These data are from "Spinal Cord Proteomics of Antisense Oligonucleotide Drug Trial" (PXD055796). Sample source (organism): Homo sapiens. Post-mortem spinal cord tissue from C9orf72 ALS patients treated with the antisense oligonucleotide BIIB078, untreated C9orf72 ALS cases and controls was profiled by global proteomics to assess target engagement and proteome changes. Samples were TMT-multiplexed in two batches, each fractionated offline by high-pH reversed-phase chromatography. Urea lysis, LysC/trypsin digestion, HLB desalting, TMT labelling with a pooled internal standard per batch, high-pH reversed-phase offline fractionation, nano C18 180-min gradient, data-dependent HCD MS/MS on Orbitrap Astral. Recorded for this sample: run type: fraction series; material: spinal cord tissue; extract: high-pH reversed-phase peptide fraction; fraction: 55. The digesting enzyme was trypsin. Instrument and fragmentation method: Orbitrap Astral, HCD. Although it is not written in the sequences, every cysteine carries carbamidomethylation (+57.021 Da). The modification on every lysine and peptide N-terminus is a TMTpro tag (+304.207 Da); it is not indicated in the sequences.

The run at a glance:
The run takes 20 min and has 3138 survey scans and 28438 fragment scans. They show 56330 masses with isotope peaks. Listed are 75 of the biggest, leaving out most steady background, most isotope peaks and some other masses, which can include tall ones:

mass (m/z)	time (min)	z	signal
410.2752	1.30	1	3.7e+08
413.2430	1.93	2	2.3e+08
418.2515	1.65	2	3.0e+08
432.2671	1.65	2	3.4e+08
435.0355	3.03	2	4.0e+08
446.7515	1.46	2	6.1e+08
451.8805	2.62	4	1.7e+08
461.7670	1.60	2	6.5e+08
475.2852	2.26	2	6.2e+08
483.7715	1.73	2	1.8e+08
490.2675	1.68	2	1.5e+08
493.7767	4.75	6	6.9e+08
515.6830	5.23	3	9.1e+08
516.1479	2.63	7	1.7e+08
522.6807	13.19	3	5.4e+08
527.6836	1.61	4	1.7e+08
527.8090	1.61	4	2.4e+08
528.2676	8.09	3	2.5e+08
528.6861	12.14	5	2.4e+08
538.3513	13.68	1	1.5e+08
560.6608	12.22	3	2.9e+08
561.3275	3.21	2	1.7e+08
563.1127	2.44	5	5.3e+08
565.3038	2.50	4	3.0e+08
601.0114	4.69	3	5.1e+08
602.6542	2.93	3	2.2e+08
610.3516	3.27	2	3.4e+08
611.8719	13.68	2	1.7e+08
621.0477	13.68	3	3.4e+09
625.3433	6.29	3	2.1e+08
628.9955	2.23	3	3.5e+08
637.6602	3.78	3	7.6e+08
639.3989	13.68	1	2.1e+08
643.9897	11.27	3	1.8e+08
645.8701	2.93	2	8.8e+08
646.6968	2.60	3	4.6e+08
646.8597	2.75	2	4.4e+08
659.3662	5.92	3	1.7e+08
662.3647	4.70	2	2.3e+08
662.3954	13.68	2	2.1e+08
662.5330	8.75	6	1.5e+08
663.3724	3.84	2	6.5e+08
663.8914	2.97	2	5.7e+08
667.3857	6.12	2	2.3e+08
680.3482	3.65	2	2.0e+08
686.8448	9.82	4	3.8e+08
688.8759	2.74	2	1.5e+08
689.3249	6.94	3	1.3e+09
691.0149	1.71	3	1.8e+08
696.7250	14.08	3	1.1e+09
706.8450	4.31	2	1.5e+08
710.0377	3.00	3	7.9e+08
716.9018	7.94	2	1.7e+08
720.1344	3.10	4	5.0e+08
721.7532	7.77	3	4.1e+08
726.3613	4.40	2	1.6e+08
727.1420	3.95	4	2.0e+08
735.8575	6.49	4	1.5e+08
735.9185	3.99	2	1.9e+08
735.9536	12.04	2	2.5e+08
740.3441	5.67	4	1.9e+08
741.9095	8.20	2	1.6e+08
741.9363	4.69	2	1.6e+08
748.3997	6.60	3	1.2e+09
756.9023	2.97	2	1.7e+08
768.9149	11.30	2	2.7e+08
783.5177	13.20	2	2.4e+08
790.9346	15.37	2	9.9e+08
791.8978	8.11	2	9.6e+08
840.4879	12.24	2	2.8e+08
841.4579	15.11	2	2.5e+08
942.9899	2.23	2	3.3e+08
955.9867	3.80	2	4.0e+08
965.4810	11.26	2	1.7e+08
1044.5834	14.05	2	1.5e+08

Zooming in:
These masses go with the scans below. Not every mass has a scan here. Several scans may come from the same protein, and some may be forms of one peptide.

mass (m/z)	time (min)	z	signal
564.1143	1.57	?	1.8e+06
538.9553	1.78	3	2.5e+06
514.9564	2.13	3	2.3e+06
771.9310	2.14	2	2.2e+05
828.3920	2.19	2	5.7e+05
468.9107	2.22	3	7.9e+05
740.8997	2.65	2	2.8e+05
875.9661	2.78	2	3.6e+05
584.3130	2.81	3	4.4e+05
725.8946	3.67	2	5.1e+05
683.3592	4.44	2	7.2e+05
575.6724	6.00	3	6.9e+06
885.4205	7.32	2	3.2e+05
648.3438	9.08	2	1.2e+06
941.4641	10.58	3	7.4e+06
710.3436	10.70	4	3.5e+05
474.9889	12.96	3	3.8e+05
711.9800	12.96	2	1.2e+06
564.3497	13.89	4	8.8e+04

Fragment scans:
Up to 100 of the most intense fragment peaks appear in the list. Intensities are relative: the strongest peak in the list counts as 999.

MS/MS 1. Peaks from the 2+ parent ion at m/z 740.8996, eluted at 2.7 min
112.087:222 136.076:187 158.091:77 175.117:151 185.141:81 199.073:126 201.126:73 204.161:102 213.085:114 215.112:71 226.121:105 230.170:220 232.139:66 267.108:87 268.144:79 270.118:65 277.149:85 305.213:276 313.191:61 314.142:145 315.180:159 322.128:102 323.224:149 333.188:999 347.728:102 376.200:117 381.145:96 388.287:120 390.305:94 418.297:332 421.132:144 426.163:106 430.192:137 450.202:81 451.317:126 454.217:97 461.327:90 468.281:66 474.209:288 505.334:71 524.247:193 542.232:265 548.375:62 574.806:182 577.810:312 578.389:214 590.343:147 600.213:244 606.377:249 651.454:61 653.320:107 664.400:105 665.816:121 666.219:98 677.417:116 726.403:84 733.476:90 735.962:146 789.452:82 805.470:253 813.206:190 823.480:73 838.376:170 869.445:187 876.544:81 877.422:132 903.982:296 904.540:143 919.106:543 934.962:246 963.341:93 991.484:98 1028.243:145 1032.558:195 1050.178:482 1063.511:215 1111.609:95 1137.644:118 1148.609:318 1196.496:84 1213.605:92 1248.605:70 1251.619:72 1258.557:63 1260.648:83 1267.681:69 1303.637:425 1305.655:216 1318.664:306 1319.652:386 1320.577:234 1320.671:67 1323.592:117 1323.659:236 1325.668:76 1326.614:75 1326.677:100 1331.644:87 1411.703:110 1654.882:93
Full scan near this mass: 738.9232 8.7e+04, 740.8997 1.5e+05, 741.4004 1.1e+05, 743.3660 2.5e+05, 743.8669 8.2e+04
Annotated peaks:
112.087,Imm-R-NH3
158.091,y1-NH3
175.117,y1
215.112,y2-NH3
232.139,y2
305.213,whole tag
315.180,y3-H2O
333.188,y3
390.305,a1
418.297,b1
505.334,b2
578.389,a3
606.377,b3
677.417,b4
805.470,b5
876.544,a6
904.540,b6
1063.511,y10
1148.609,b8
Sequences that fit: {"ISTAQVEDTGR": "confident"}
Source protein: Hemicentin-1 (HMCN1, Q96RW7)

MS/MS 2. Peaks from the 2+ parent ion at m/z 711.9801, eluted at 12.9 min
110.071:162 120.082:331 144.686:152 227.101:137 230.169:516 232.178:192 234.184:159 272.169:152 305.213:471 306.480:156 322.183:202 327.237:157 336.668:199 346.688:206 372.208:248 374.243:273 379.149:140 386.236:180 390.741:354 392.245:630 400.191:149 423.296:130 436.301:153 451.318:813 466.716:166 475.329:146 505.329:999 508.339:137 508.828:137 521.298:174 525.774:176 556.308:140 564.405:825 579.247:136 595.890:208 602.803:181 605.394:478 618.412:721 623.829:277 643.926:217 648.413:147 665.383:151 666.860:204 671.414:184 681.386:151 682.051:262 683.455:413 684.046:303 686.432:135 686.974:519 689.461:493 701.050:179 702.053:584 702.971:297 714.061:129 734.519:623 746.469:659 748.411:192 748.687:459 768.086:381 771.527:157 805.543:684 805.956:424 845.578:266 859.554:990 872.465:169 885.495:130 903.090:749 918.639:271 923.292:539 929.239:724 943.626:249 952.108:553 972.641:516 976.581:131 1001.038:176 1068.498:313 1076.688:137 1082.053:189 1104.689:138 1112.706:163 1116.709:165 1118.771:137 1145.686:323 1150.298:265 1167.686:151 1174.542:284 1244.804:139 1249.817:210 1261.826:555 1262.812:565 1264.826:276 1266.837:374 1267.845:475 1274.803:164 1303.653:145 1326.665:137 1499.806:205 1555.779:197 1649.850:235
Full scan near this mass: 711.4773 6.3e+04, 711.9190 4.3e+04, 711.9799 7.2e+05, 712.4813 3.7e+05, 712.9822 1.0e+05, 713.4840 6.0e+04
Annotated peaks:
305.213,whole tag
392.245,b1
451.318,y1
505.329,b2
564.405,y2
618.412,b3
702.971,p-H2O^2+
746.469,b5
805.543,y5
859.554,b6
918.639,y6
972.641,b7
Sequences that fit: {"SLLAGLLK": "confident"}
Source protein: RAC-beta serine/threonine-protein kinase (AKT2, P31751)

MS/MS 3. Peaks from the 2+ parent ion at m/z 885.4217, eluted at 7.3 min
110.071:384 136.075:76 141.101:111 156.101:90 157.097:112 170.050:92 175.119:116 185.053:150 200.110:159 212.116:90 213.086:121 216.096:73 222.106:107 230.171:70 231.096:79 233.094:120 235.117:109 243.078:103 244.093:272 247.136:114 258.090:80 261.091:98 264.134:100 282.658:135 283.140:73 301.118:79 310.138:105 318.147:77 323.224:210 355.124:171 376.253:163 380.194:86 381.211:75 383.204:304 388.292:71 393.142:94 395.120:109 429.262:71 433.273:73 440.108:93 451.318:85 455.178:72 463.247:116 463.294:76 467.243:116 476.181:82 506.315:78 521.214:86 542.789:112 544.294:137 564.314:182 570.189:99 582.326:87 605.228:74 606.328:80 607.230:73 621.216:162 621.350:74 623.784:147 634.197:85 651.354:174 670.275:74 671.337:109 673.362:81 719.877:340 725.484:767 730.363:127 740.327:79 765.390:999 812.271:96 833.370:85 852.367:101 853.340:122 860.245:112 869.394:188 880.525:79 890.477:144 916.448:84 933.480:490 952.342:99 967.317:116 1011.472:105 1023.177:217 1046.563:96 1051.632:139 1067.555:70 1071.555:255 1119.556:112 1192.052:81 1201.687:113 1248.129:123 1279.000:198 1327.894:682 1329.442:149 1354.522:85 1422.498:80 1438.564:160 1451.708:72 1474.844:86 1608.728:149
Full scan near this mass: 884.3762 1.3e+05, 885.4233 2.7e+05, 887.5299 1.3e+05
Annotated peaks:
231.096,y2-H2O
376.253,b1
433.273,b2
564.314,b3
605.228,y5-H2O
765.390,b5
916.448,b7-NH3
933.480,b7
1046.563,b8
Sequences that fit: {"AGMSNPALTMENET": "confident"}
Source protein: Palmitoyltransferase ZDHHC2 (ZDHHC2, Q9UIJ5)

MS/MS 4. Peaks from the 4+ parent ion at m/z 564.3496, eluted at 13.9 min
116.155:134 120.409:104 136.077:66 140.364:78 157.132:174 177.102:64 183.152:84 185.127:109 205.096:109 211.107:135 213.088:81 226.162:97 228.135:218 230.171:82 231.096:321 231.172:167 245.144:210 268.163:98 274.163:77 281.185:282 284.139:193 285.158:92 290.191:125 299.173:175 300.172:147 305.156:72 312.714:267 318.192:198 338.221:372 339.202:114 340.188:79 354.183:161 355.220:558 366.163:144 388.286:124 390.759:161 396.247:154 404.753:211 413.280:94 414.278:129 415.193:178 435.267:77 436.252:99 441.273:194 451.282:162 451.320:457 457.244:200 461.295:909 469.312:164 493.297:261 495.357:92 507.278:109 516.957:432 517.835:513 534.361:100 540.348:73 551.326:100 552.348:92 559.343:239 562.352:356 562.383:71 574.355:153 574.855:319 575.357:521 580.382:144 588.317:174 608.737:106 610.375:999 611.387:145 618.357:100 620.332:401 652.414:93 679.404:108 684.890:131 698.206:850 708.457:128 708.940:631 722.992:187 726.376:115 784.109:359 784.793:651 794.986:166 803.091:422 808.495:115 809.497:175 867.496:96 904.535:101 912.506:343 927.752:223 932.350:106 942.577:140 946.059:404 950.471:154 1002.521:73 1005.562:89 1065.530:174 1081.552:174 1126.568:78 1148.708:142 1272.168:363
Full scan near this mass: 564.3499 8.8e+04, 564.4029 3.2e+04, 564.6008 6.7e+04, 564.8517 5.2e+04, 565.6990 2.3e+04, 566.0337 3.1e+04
Annotated peaks:
226.162,y1^2+
268.163,int. PIG
290.191,y2^2+
338.221,y3-NH3^2+
355.220,b4^2+
404.753,b5^2+
414.278,a1
451.320,y1
461.295,b6^2+
517.835,b7^2+
562.352,y2-NH3
574.855,b8^2+
610.375,b9^2+
652.414,b3
708.940,b11-NH3^2+
808.495,b5
904.535,y5-H2O
1148.708,b8
Sequences that fit: {"HPIGVLLNAITELQK": "confident"}
Source protein: Protein MEMO1 (MEMO1, Q9Y316)

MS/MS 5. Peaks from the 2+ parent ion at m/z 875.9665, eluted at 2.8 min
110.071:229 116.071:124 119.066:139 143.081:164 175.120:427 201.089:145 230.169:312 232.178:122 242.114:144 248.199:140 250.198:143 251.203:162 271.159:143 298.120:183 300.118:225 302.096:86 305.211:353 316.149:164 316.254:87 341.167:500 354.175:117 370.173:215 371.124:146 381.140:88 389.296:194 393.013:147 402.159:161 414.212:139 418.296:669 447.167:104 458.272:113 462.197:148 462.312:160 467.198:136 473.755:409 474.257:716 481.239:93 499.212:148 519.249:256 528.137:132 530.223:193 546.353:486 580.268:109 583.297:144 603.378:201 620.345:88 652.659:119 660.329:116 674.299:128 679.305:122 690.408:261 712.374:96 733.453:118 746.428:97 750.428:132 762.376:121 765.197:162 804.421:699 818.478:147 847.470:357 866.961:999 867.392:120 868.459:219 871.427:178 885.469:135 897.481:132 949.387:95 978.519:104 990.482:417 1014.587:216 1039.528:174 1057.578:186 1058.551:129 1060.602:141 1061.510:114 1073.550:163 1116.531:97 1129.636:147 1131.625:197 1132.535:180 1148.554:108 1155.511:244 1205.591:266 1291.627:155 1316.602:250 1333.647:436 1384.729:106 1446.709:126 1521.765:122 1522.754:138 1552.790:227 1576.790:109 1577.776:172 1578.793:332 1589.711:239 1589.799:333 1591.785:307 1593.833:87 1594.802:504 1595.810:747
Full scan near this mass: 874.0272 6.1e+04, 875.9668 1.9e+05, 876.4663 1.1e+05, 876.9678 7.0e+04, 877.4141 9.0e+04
Annotated peaks:
175.120,y1
305.211,whole tag
414.212,y3-H2O
418.296,b1
519.249,y4
546.353,b2
603.378,b3
674.299,y6-NH3
690.408,b4
804.421,y7
818.478,b6
866.961,p-H2O^2+
990.482,y9
1060.602,b8
1061.510,y10
1131.625,b9
1148.554,y11
1205.591,y12
1316.602,y13-NH3
1333.647,y13
1576.790,b13
Sequences that fit: {"IQGSAGEIATSQER": "confident"}
Source protein: NFX1-type zinc finger-containing protein 1 (ZNFX1, Q9P2E3)

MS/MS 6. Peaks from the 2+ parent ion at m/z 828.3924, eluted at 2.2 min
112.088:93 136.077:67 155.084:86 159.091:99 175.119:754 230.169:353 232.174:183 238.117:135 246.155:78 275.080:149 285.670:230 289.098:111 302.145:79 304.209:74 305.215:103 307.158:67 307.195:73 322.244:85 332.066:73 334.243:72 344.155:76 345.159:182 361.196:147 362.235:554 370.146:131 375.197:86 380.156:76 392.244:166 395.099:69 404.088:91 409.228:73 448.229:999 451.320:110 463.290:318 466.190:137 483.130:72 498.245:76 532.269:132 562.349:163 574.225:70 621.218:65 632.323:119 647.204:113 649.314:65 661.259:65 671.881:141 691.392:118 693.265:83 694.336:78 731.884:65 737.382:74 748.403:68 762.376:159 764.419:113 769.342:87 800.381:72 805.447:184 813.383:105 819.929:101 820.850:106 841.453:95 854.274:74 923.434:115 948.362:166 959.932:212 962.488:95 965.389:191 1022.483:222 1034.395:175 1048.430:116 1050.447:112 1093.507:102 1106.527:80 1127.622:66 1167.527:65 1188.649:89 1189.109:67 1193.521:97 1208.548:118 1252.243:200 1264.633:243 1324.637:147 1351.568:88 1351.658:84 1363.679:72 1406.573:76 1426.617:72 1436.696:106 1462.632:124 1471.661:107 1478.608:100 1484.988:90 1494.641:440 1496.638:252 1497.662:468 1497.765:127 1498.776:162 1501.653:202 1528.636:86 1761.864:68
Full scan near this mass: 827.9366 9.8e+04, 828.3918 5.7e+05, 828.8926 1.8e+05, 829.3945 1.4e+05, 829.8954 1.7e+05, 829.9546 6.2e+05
Annotated peaks:
159.091,Imm-W
175.119,y1
305.215,whole tag
361.196,y2
392.244,b1
448.229,y3
463.290,b2
562.349,b3
691.392,b4
805.447,b5
948.362,y7-NH3
965.389,y7
1093.507,b7
1208.548,b8
Sequences that fit: {"SAVENCQDSWR": "confident"}
Source protein: 6-phosphogluconate dehydrogenase, decarboxylating (PGD, P52209)

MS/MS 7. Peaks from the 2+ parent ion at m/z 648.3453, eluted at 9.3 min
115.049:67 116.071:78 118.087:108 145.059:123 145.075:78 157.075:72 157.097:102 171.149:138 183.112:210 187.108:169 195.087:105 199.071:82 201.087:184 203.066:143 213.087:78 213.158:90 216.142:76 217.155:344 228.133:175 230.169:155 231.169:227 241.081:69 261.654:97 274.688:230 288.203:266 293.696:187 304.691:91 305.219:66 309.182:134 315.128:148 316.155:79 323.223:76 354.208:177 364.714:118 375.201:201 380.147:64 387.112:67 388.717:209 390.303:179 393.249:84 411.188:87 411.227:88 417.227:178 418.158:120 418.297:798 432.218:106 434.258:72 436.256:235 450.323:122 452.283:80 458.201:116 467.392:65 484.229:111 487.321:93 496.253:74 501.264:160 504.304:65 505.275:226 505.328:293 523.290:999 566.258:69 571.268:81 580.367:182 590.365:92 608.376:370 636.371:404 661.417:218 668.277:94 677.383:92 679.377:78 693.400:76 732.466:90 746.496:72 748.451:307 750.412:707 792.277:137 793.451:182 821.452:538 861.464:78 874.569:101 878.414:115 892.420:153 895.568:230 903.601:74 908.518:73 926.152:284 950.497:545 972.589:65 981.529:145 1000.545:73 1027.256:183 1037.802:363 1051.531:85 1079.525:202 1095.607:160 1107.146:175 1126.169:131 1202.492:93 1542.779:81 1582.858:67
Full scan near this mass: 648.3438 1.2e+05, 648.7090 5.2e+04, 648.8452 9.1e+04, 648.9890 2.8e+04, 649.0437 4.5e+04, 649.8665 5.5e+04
Annotated peaks: -
Sequences that fit: no confident match

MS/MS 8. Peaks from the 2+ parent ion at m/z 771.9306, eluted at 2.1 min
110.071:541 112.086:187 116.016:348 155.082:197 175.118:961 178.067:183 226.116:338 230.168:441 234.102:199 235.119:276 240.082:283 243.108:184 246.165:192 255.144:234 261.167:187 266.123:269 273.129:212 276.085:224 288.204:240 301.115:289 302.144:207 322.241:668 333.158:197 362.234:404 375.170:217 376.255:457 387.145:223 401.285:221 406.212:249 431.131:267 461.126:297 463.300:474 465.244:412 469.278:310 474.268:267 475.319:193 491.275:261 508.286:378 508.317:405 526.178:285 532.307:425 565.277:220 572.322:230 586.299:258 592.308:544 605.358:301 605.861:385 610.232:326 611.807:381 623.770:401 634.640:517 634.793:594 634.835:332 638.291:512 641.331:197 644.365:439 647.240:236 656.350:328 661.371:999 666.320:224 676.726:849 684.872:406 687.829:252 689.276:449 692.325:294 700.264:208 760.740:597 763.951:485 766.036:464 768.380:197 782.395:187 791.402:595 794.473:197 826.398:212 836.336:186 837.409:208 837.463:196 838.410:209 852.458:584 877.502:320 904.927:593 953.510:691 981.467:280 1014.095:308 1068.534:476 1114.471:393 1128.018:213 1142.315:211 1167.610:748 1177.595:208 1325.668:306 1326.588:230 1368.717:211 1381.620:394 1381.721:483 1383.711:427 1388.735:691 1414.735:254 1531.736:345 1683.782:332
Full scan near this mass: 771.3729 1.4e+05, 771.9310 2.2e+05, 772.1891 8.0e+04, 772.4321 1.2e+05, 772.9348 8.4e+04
Annotated peaks:
110.071,Imm-H
112.086,Imm-R-NH3
175.118,y1
288.204,y2
376.255,b1
401.285,y3
475.319,b2
572.322,b3-H2O
684.872,b10^2+
852.458,y7
953.510,y8
1068.534,y9
1167.610,y10
1368.717,b10
Sequences that fit: {"AVDTQHGEILR": "confident"}
Source protein: Scavenger receptor class A member 3 (SCARA3, Q6AZY7)

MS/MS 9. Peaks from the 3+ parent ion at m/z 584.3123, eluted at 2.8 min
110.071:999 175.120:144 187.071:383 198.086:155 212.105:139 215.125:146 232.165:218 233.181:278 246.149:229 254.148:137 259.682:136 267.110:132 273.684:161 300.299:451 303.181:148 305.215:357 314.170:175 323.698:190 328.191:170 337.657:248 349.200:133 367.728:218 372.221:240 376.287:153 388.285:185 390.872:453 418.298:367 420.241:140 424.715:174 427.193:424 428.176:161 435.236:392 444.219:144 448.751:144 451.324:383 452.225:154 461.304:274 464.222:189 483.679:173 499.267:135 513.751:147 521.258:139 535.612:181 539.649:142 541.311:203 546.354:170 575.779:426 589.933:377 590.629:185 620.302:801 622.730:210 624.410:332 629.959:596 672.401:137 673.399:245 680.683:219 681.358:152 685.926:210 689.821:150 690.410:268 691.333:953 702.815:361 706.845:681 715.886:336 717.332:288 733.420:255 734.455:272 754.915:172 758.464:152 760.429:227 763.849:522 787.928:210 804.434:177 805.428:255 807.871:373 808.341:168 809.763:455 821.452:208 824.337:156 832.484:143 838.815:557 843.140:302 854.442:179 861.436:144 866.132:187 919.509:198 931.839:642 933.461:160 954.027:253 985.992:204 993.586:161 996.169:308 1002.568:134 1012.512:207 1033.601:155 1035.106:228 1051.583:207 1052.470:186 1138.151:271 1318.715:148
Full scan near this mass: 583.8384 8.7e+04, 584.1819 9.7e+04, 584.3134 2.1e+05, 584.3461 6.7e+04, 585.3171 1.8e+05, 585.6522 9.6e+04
The same neutral mass as scan 5, at another charge and at about the same time. Recurring here: that scan's b1, b2, b4, y1 and y7.
Annotated peaks:
175.120,y1
305.215,whole tag
337.657,y6-NH3^2+
418.298,b1
546.354,b2
620.302,y5
672.401,b4-H2O
690.410,b4
691.333,y6
804.434,y7
933.461,y8
Sequences that fit: {"IQGSAGEIATSQER": "fairly confident"}
Source protein: NFX1-type zinc finger-containing protein 1 (ZNFX1, Q9P2E3)

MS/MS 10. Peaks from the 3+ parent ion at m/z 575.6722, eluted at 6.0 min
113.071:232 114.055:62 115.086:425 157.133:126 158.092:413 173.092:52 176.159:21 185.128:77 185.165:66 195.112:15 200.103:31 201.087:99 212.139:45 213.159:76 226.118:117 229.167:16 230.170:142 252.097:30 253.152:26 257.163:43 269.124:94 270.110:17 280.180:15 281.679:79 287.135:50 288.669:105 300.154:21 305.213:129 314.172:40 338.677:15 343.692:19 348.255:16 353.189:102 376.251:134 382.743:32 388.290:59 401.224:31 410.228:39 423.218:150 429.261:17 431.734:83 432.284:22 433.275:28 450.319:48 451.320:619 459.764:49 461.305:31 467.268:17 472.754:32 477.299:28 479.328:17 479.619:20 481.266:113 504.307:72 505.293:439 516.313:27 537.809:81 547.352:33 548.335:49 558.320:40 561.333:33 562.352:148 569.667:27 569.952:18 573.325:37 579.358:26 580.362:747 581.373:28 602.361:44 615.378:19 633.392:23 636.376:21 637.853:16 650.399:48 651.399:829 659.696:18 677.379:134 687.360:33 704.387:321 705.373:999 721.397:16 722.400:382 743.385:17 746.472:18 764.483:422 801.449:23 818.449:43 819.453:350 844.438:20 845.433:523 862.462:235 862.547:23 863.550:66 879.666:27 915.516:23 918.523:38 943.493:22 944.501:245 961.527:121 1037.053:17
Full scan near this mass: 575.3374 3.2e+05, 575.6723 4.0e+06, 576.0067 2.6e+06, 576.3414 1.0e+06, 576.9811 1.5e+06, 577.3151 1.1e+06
Annotated peaks:
281.679,y2-H2O^2+
305.213,whole tag
314.172,int. LAE
382.743,y4^2+
432.284,y5^2+
451.320,y1
562.352,y2-H2O
569.667,p-H2O^3+
580.362,y2
633.392,y3-H2O
651.399,y3
746.472,y4-H2O
764.483,y4
845.433,b5-NH3
862.462,b5
863.550,y5
944.501,b6-NH3
961.527,b6
Sequences that fit: {"TNENVVLAEK": "confident"}
Source protein: F-box and leucine-rich repeat protein 13 (FBXL13, Q8NEE6)

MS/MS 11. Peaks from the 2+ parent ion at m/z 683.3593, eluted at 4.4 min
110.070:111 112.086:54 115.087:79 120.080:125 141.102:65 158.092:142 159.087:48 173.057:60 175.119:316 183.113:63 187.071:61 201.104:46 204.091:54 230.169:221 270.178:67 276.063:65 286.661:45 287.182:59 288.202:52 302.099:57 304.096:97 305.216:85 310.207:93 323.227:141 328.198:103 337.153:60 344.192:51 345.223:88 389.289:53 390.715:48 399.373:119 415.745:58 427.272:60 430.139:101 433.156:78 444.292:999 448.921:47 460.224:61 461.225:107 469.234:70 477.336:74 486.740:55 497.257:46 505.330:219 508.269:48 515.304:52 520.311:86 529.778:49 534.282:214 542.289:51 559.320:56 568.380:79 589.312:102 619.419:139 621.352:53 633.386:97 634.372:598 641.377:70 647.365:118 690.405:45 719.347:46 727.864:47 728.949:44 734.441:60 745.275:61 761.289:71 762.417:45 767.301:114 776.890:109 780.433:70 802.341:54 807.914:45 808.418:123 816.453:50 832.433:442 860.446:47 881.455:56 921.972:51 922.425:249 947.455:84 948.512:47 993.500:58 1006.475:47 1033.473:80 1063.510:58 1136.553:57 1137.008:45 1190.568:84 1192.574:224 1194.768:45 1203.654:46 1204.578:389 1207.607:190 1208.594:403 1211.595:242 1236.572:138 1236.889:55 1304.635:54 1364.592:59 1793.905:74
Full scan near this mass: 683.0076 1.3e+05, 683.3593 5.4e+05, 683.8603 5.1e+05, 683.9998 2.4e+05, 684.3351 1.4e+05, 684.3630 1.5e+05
Annotated peaks:
112.086,Imm-R-NH3
158.092,y1-NH3
175.119,y1
270.178,int. VGL
288.202,y2
305.216,whole tag
328.198,y3-NH3
345.223,y3
427.272,y4-NH3
444.292,y4
534.282,b3
542.289,y5-NH3
559.320,y5
647.365,b4
719.347,y6
832.433,y7
922.425,b6
947.455,y8
Sequences that fit: {"GGDLCDVGLR": "confident"}
Source protein: Brevican core protein (BCAN, Q96GW7)

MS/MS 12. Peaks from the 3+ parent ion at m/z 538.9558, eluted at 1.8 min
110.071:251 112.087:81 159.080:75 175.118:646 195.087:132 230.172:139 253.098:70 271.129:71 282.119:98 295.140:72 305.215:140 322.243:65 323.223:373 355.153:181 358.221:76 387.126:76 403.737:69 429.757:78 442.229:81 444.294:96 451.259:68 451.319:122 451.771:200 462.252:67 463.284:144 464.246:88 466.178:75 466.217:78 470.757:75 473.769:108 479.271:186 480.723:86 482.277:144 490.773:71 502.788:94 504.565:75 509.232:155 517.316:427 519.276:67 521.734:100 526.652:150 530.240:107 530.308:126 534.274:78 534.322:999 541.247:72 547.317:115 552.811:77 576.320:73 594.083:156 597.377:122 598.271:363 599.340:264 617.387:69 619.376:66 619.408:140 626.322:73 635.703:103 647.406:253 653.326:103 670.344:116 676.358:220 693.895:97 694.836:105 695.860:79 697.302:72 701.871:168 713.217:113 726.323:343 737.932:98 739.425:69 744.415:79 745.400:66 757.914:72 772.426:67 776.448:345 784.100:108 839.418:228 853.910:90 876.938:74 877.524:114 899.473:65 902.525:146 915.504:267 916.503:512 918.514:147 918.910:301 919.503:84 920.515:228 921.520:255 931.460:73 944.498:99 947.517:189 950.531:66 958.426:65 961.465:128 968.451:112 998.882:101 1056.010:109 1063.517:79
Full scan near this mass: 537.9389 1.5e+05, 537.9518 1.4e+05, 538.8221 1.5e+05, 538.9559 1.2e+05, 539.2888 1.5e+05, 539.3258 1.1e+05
Annotated peaks:
110.071,Imm-H
112.087,Imm-R-NH3
175.118,y1
271.129,y4^2+
305.215,whole tag
355.153,y6-NH3^2+
463.284,b2
534.322,b3
541.247,y4
598.271,y5
619.408,a4
647.406,b4
726.323,y6
776.448,b5
839.418,y7
968.451,y8
1063.517,y9-H2O
Sequences that fit: {"GTAIELQGHNDR": "confident"}
Source protein: WD repeat and FYVE domain-containing protein 2 (WDFY2, Q96P53)

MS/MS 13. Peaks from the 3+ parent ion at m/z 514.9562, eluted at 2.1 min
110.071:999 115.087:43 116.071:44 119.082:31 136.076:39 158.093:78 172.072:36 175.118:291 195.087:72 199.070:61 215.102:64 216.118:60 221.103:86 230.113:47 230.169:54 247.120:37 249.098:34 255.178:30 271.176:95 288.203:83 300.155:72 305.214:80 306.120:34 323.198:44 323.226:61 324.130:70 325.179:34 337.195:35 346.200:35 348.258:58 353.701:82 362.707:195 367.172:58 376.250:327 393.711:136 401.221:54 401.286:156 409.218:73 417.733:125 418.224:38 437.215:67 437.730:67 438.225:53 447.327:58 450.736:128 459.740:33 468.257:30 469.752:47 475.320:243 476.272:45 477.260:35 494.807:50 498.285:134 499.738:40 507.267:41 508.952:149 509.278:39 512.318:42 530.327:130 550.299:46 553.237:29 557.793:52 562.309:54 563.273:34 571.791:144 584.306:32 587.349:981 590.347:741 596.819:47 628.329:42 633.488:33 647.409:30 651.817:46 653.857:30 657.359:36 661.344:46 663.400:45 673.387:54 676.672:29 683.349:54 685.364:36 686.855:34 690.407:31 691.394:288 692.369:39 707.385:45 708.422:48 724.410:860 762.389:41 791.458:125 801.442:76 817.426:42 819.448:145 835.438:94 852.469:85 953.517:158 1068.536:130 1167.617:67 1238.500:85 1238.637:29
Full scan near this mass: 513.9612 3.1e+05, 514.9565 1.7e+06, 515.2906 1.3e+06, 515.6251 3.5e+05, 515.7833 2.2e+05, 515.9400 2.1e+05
The same neutral mass as scan 8, at another charge and at about the same time. Recurring here: that scan's b2, y1, y2, y3, y7, y8, y9 and y10.
Annotated peaks:
110.071,Imm-H
158.093,y1-NH3
175.118,y1
195.087,int. HG
215.102,int. VD
230.113,int. TQ
271.176,y2-NH3
288.203,y2
300.155,int. GEI
305.214,whole tag
306.120,int. HGE-H2O
324.130,int. HGE
348.258,a1
353.701,y6-H2O^2+
362.707,y6^2+
367.172,int. TQH
376.250,b1
401.286,y3
417.733,y7-H2O^2+
418.224,y7-NH3^2+
437.215,int. HGEI
447.327,a2
468.257,y8-H2O^2+
469.752,b6-H2O^2+
475.320,b2
477.260,y8^2+
507.267,b7^2+
508.952,p-H2O^3+
509.278,p-NH3^3+
512.318,y4-H2O
530.327,y4
563.273,b8-NH3^2+
571.791,b8^2+
584.306,y10^2+
587.349,y5
590.347,b3
628.329,b9^2+
663.400,a4
673.387,b4-H2O
691.394,b4
707.385,y6-NH3
724.410,y6
791.458,a5
801.442,b5-H2O
819.448,b5
835.438,y7-NH3
852.469,y7
953.517,y8
1068.536,y9
1167.617,y10
1238.637,b9-NH3
Sequences that fit: {"AVDTQHGEILR": "confident"}
Source protein: Scavenger receptor class A member 3 (SCARA3, Q6AZY7)

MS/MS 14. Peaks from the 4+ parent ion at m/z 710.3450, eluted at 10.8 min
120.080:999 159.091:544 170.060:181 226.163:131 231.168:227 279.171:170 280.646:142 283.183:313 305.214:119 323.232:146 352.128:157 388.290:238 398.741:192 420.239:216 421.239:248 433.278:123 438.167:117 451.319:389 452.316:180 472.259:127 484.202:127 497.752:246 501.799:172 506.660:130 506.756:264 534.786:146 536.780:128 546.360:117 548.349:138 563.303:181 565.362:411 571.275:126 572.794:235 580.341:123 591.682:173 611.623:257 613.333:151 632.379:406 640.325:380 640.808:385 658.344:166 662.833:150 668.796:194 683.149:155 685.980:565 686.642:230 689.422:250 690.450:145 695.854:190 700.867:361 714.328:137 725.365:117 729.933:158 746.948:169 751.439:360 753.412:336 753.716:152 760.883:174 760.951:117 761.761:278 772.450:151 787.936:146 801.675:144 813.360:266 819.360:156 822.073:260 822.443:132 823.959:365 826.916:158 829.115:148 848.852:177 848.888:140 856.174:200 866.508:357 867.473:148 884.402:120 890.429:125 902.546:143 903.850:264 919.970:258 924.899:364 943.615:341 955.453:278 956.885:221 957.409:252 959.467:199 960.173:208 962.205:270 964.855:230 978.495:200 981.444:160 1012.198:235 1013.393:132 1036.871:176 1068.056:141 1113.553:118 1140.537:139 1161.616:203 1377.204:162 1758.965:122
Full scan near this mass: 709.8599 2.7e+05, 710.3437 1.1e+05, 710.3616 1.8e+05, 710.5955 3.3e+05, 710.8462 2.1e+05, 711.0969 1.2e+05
Annotated peaks:
120.080,Imm-F
159.091,Imm-W
226.163,y1^2+
283.183,y2^2+
305.214,whole tag
420.239,b1
451.319,y1
565.362,y2
662.833,y8-NH3^2+
751.439,y3
772.450,b5-CH4SO
Sequences that fit: {"DVLGM[Oxidation]AQDEM[Oxidation]AQAFEDWNK": "fairly confident"}
Source protein: 6-phosphogluconate dehydrogenase, decarboxylating (PGD, P52209)

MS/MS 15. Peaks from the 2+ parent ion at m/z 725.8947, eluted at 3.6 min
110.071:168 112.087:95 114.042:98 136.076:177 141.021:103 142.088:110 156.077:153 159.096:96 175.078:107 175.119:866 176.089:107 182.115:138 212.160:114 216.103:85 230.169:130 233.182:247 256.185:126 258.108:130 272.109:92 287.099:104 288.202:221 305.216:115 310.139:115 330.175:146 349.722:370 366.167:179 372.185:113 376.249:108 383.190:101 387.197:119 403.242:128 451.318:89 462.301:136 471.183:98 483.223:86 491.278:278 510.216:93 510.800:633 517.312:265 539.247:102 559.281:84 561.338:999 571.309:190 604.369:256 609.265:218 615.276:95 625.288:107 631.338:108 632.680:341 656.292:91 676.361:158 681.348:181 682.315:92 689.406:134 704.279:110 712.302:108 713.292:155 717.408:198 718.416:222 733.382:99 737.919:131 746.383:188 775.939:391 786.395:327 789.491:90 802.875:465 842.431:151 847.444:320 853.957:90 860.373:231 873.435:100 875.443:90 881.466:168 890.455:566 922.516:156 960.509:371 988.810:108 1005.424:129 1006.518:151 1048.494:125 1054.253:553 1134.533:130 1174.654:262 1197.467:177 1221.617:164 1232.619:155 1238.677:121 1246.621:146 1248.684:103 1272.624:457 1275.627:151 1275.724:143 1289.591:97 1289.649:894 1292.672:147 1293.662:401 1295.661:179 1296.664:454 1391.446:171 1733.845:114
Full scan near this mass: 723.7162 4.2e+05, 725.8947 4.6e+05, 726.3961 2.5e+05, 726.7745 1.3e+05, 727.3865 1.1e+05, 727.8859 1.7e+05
Annotated peaks:
112.087,Imm-R-NH3
175.119,y1
287.099,int. NGD
305.216,whole tag
330.175,y3-NH3
376.249,b1
491.278,b2
561.338,y5
604.369,b3
676.361,y6
733.382,y7
873.435,b6-NH3
890.455,b6
960.509,y9
Sequences that fit: {"ADLNGDLTATR": "confident"}
Source protein: Reticulocalbin-1 (RCN1, Q15293)

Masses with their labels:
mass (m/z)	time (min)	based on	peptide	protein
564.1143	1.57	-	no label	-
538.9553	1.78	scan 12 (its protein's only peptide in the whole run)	GTAIELQGHNDR	WDFY2 (rests on one peptide)
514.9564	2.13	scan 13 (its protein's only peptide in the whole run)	AVDTQHGEILR	SCARA3 (rests on one peptide)
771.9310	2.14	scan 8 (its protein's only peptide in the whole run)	AVDTQHGEILR	SCARA3 (rests on one peptide)
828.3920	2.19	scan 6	SAVENCQDSWR	PGD
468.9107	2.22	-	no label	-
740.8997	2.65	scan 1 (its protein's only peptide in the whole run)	ISTAQVEDTGR	HMCN1 (rests on one peptide)
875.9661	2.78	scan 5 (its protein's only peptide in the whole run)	IQGSAGEIATSQER	ZNFX1 (rests on one peptide)
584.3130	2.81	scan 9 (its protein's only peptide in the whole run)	IQGSAGEIATSQER	ZNFX1 (rests on one peptide)
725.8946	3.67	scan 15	ADLNGDLTATR	RCN1
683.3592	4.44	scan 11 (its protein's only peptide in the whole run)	GGDLCDVGLR	BCAN (rests on one peptide)
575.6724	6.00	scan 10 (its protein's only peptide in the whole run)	TNENVVLAEK	FBXL13 (rests on one peptide)
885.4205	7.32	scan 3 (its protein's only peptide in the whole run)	AGMSNPALTMENET	ZDHHC2 (rests on one peptide)
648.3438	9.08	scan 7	no label	-
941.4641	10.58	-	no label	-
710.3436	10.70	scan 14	DVLGM[Oxidation]AQDEM[Oxidation]AQAFEDWNK	PGD
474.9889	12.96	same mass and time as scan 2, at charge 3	SLLAGLLK	AKT2
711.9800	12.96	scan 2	SLLAGLLK	AKT2
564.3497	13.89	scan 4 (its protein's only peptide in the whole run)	HPIGVLLNAITELQK	MEMO1 (rests on one peptide)

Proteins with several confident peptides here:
- Scans 6 and 14: 2 peptides of 6-phosphogluconate dehydrogenase, decarboxylating (PGD, P52209). These scans cover residues 207-225 and 397-407 of its 483 residues.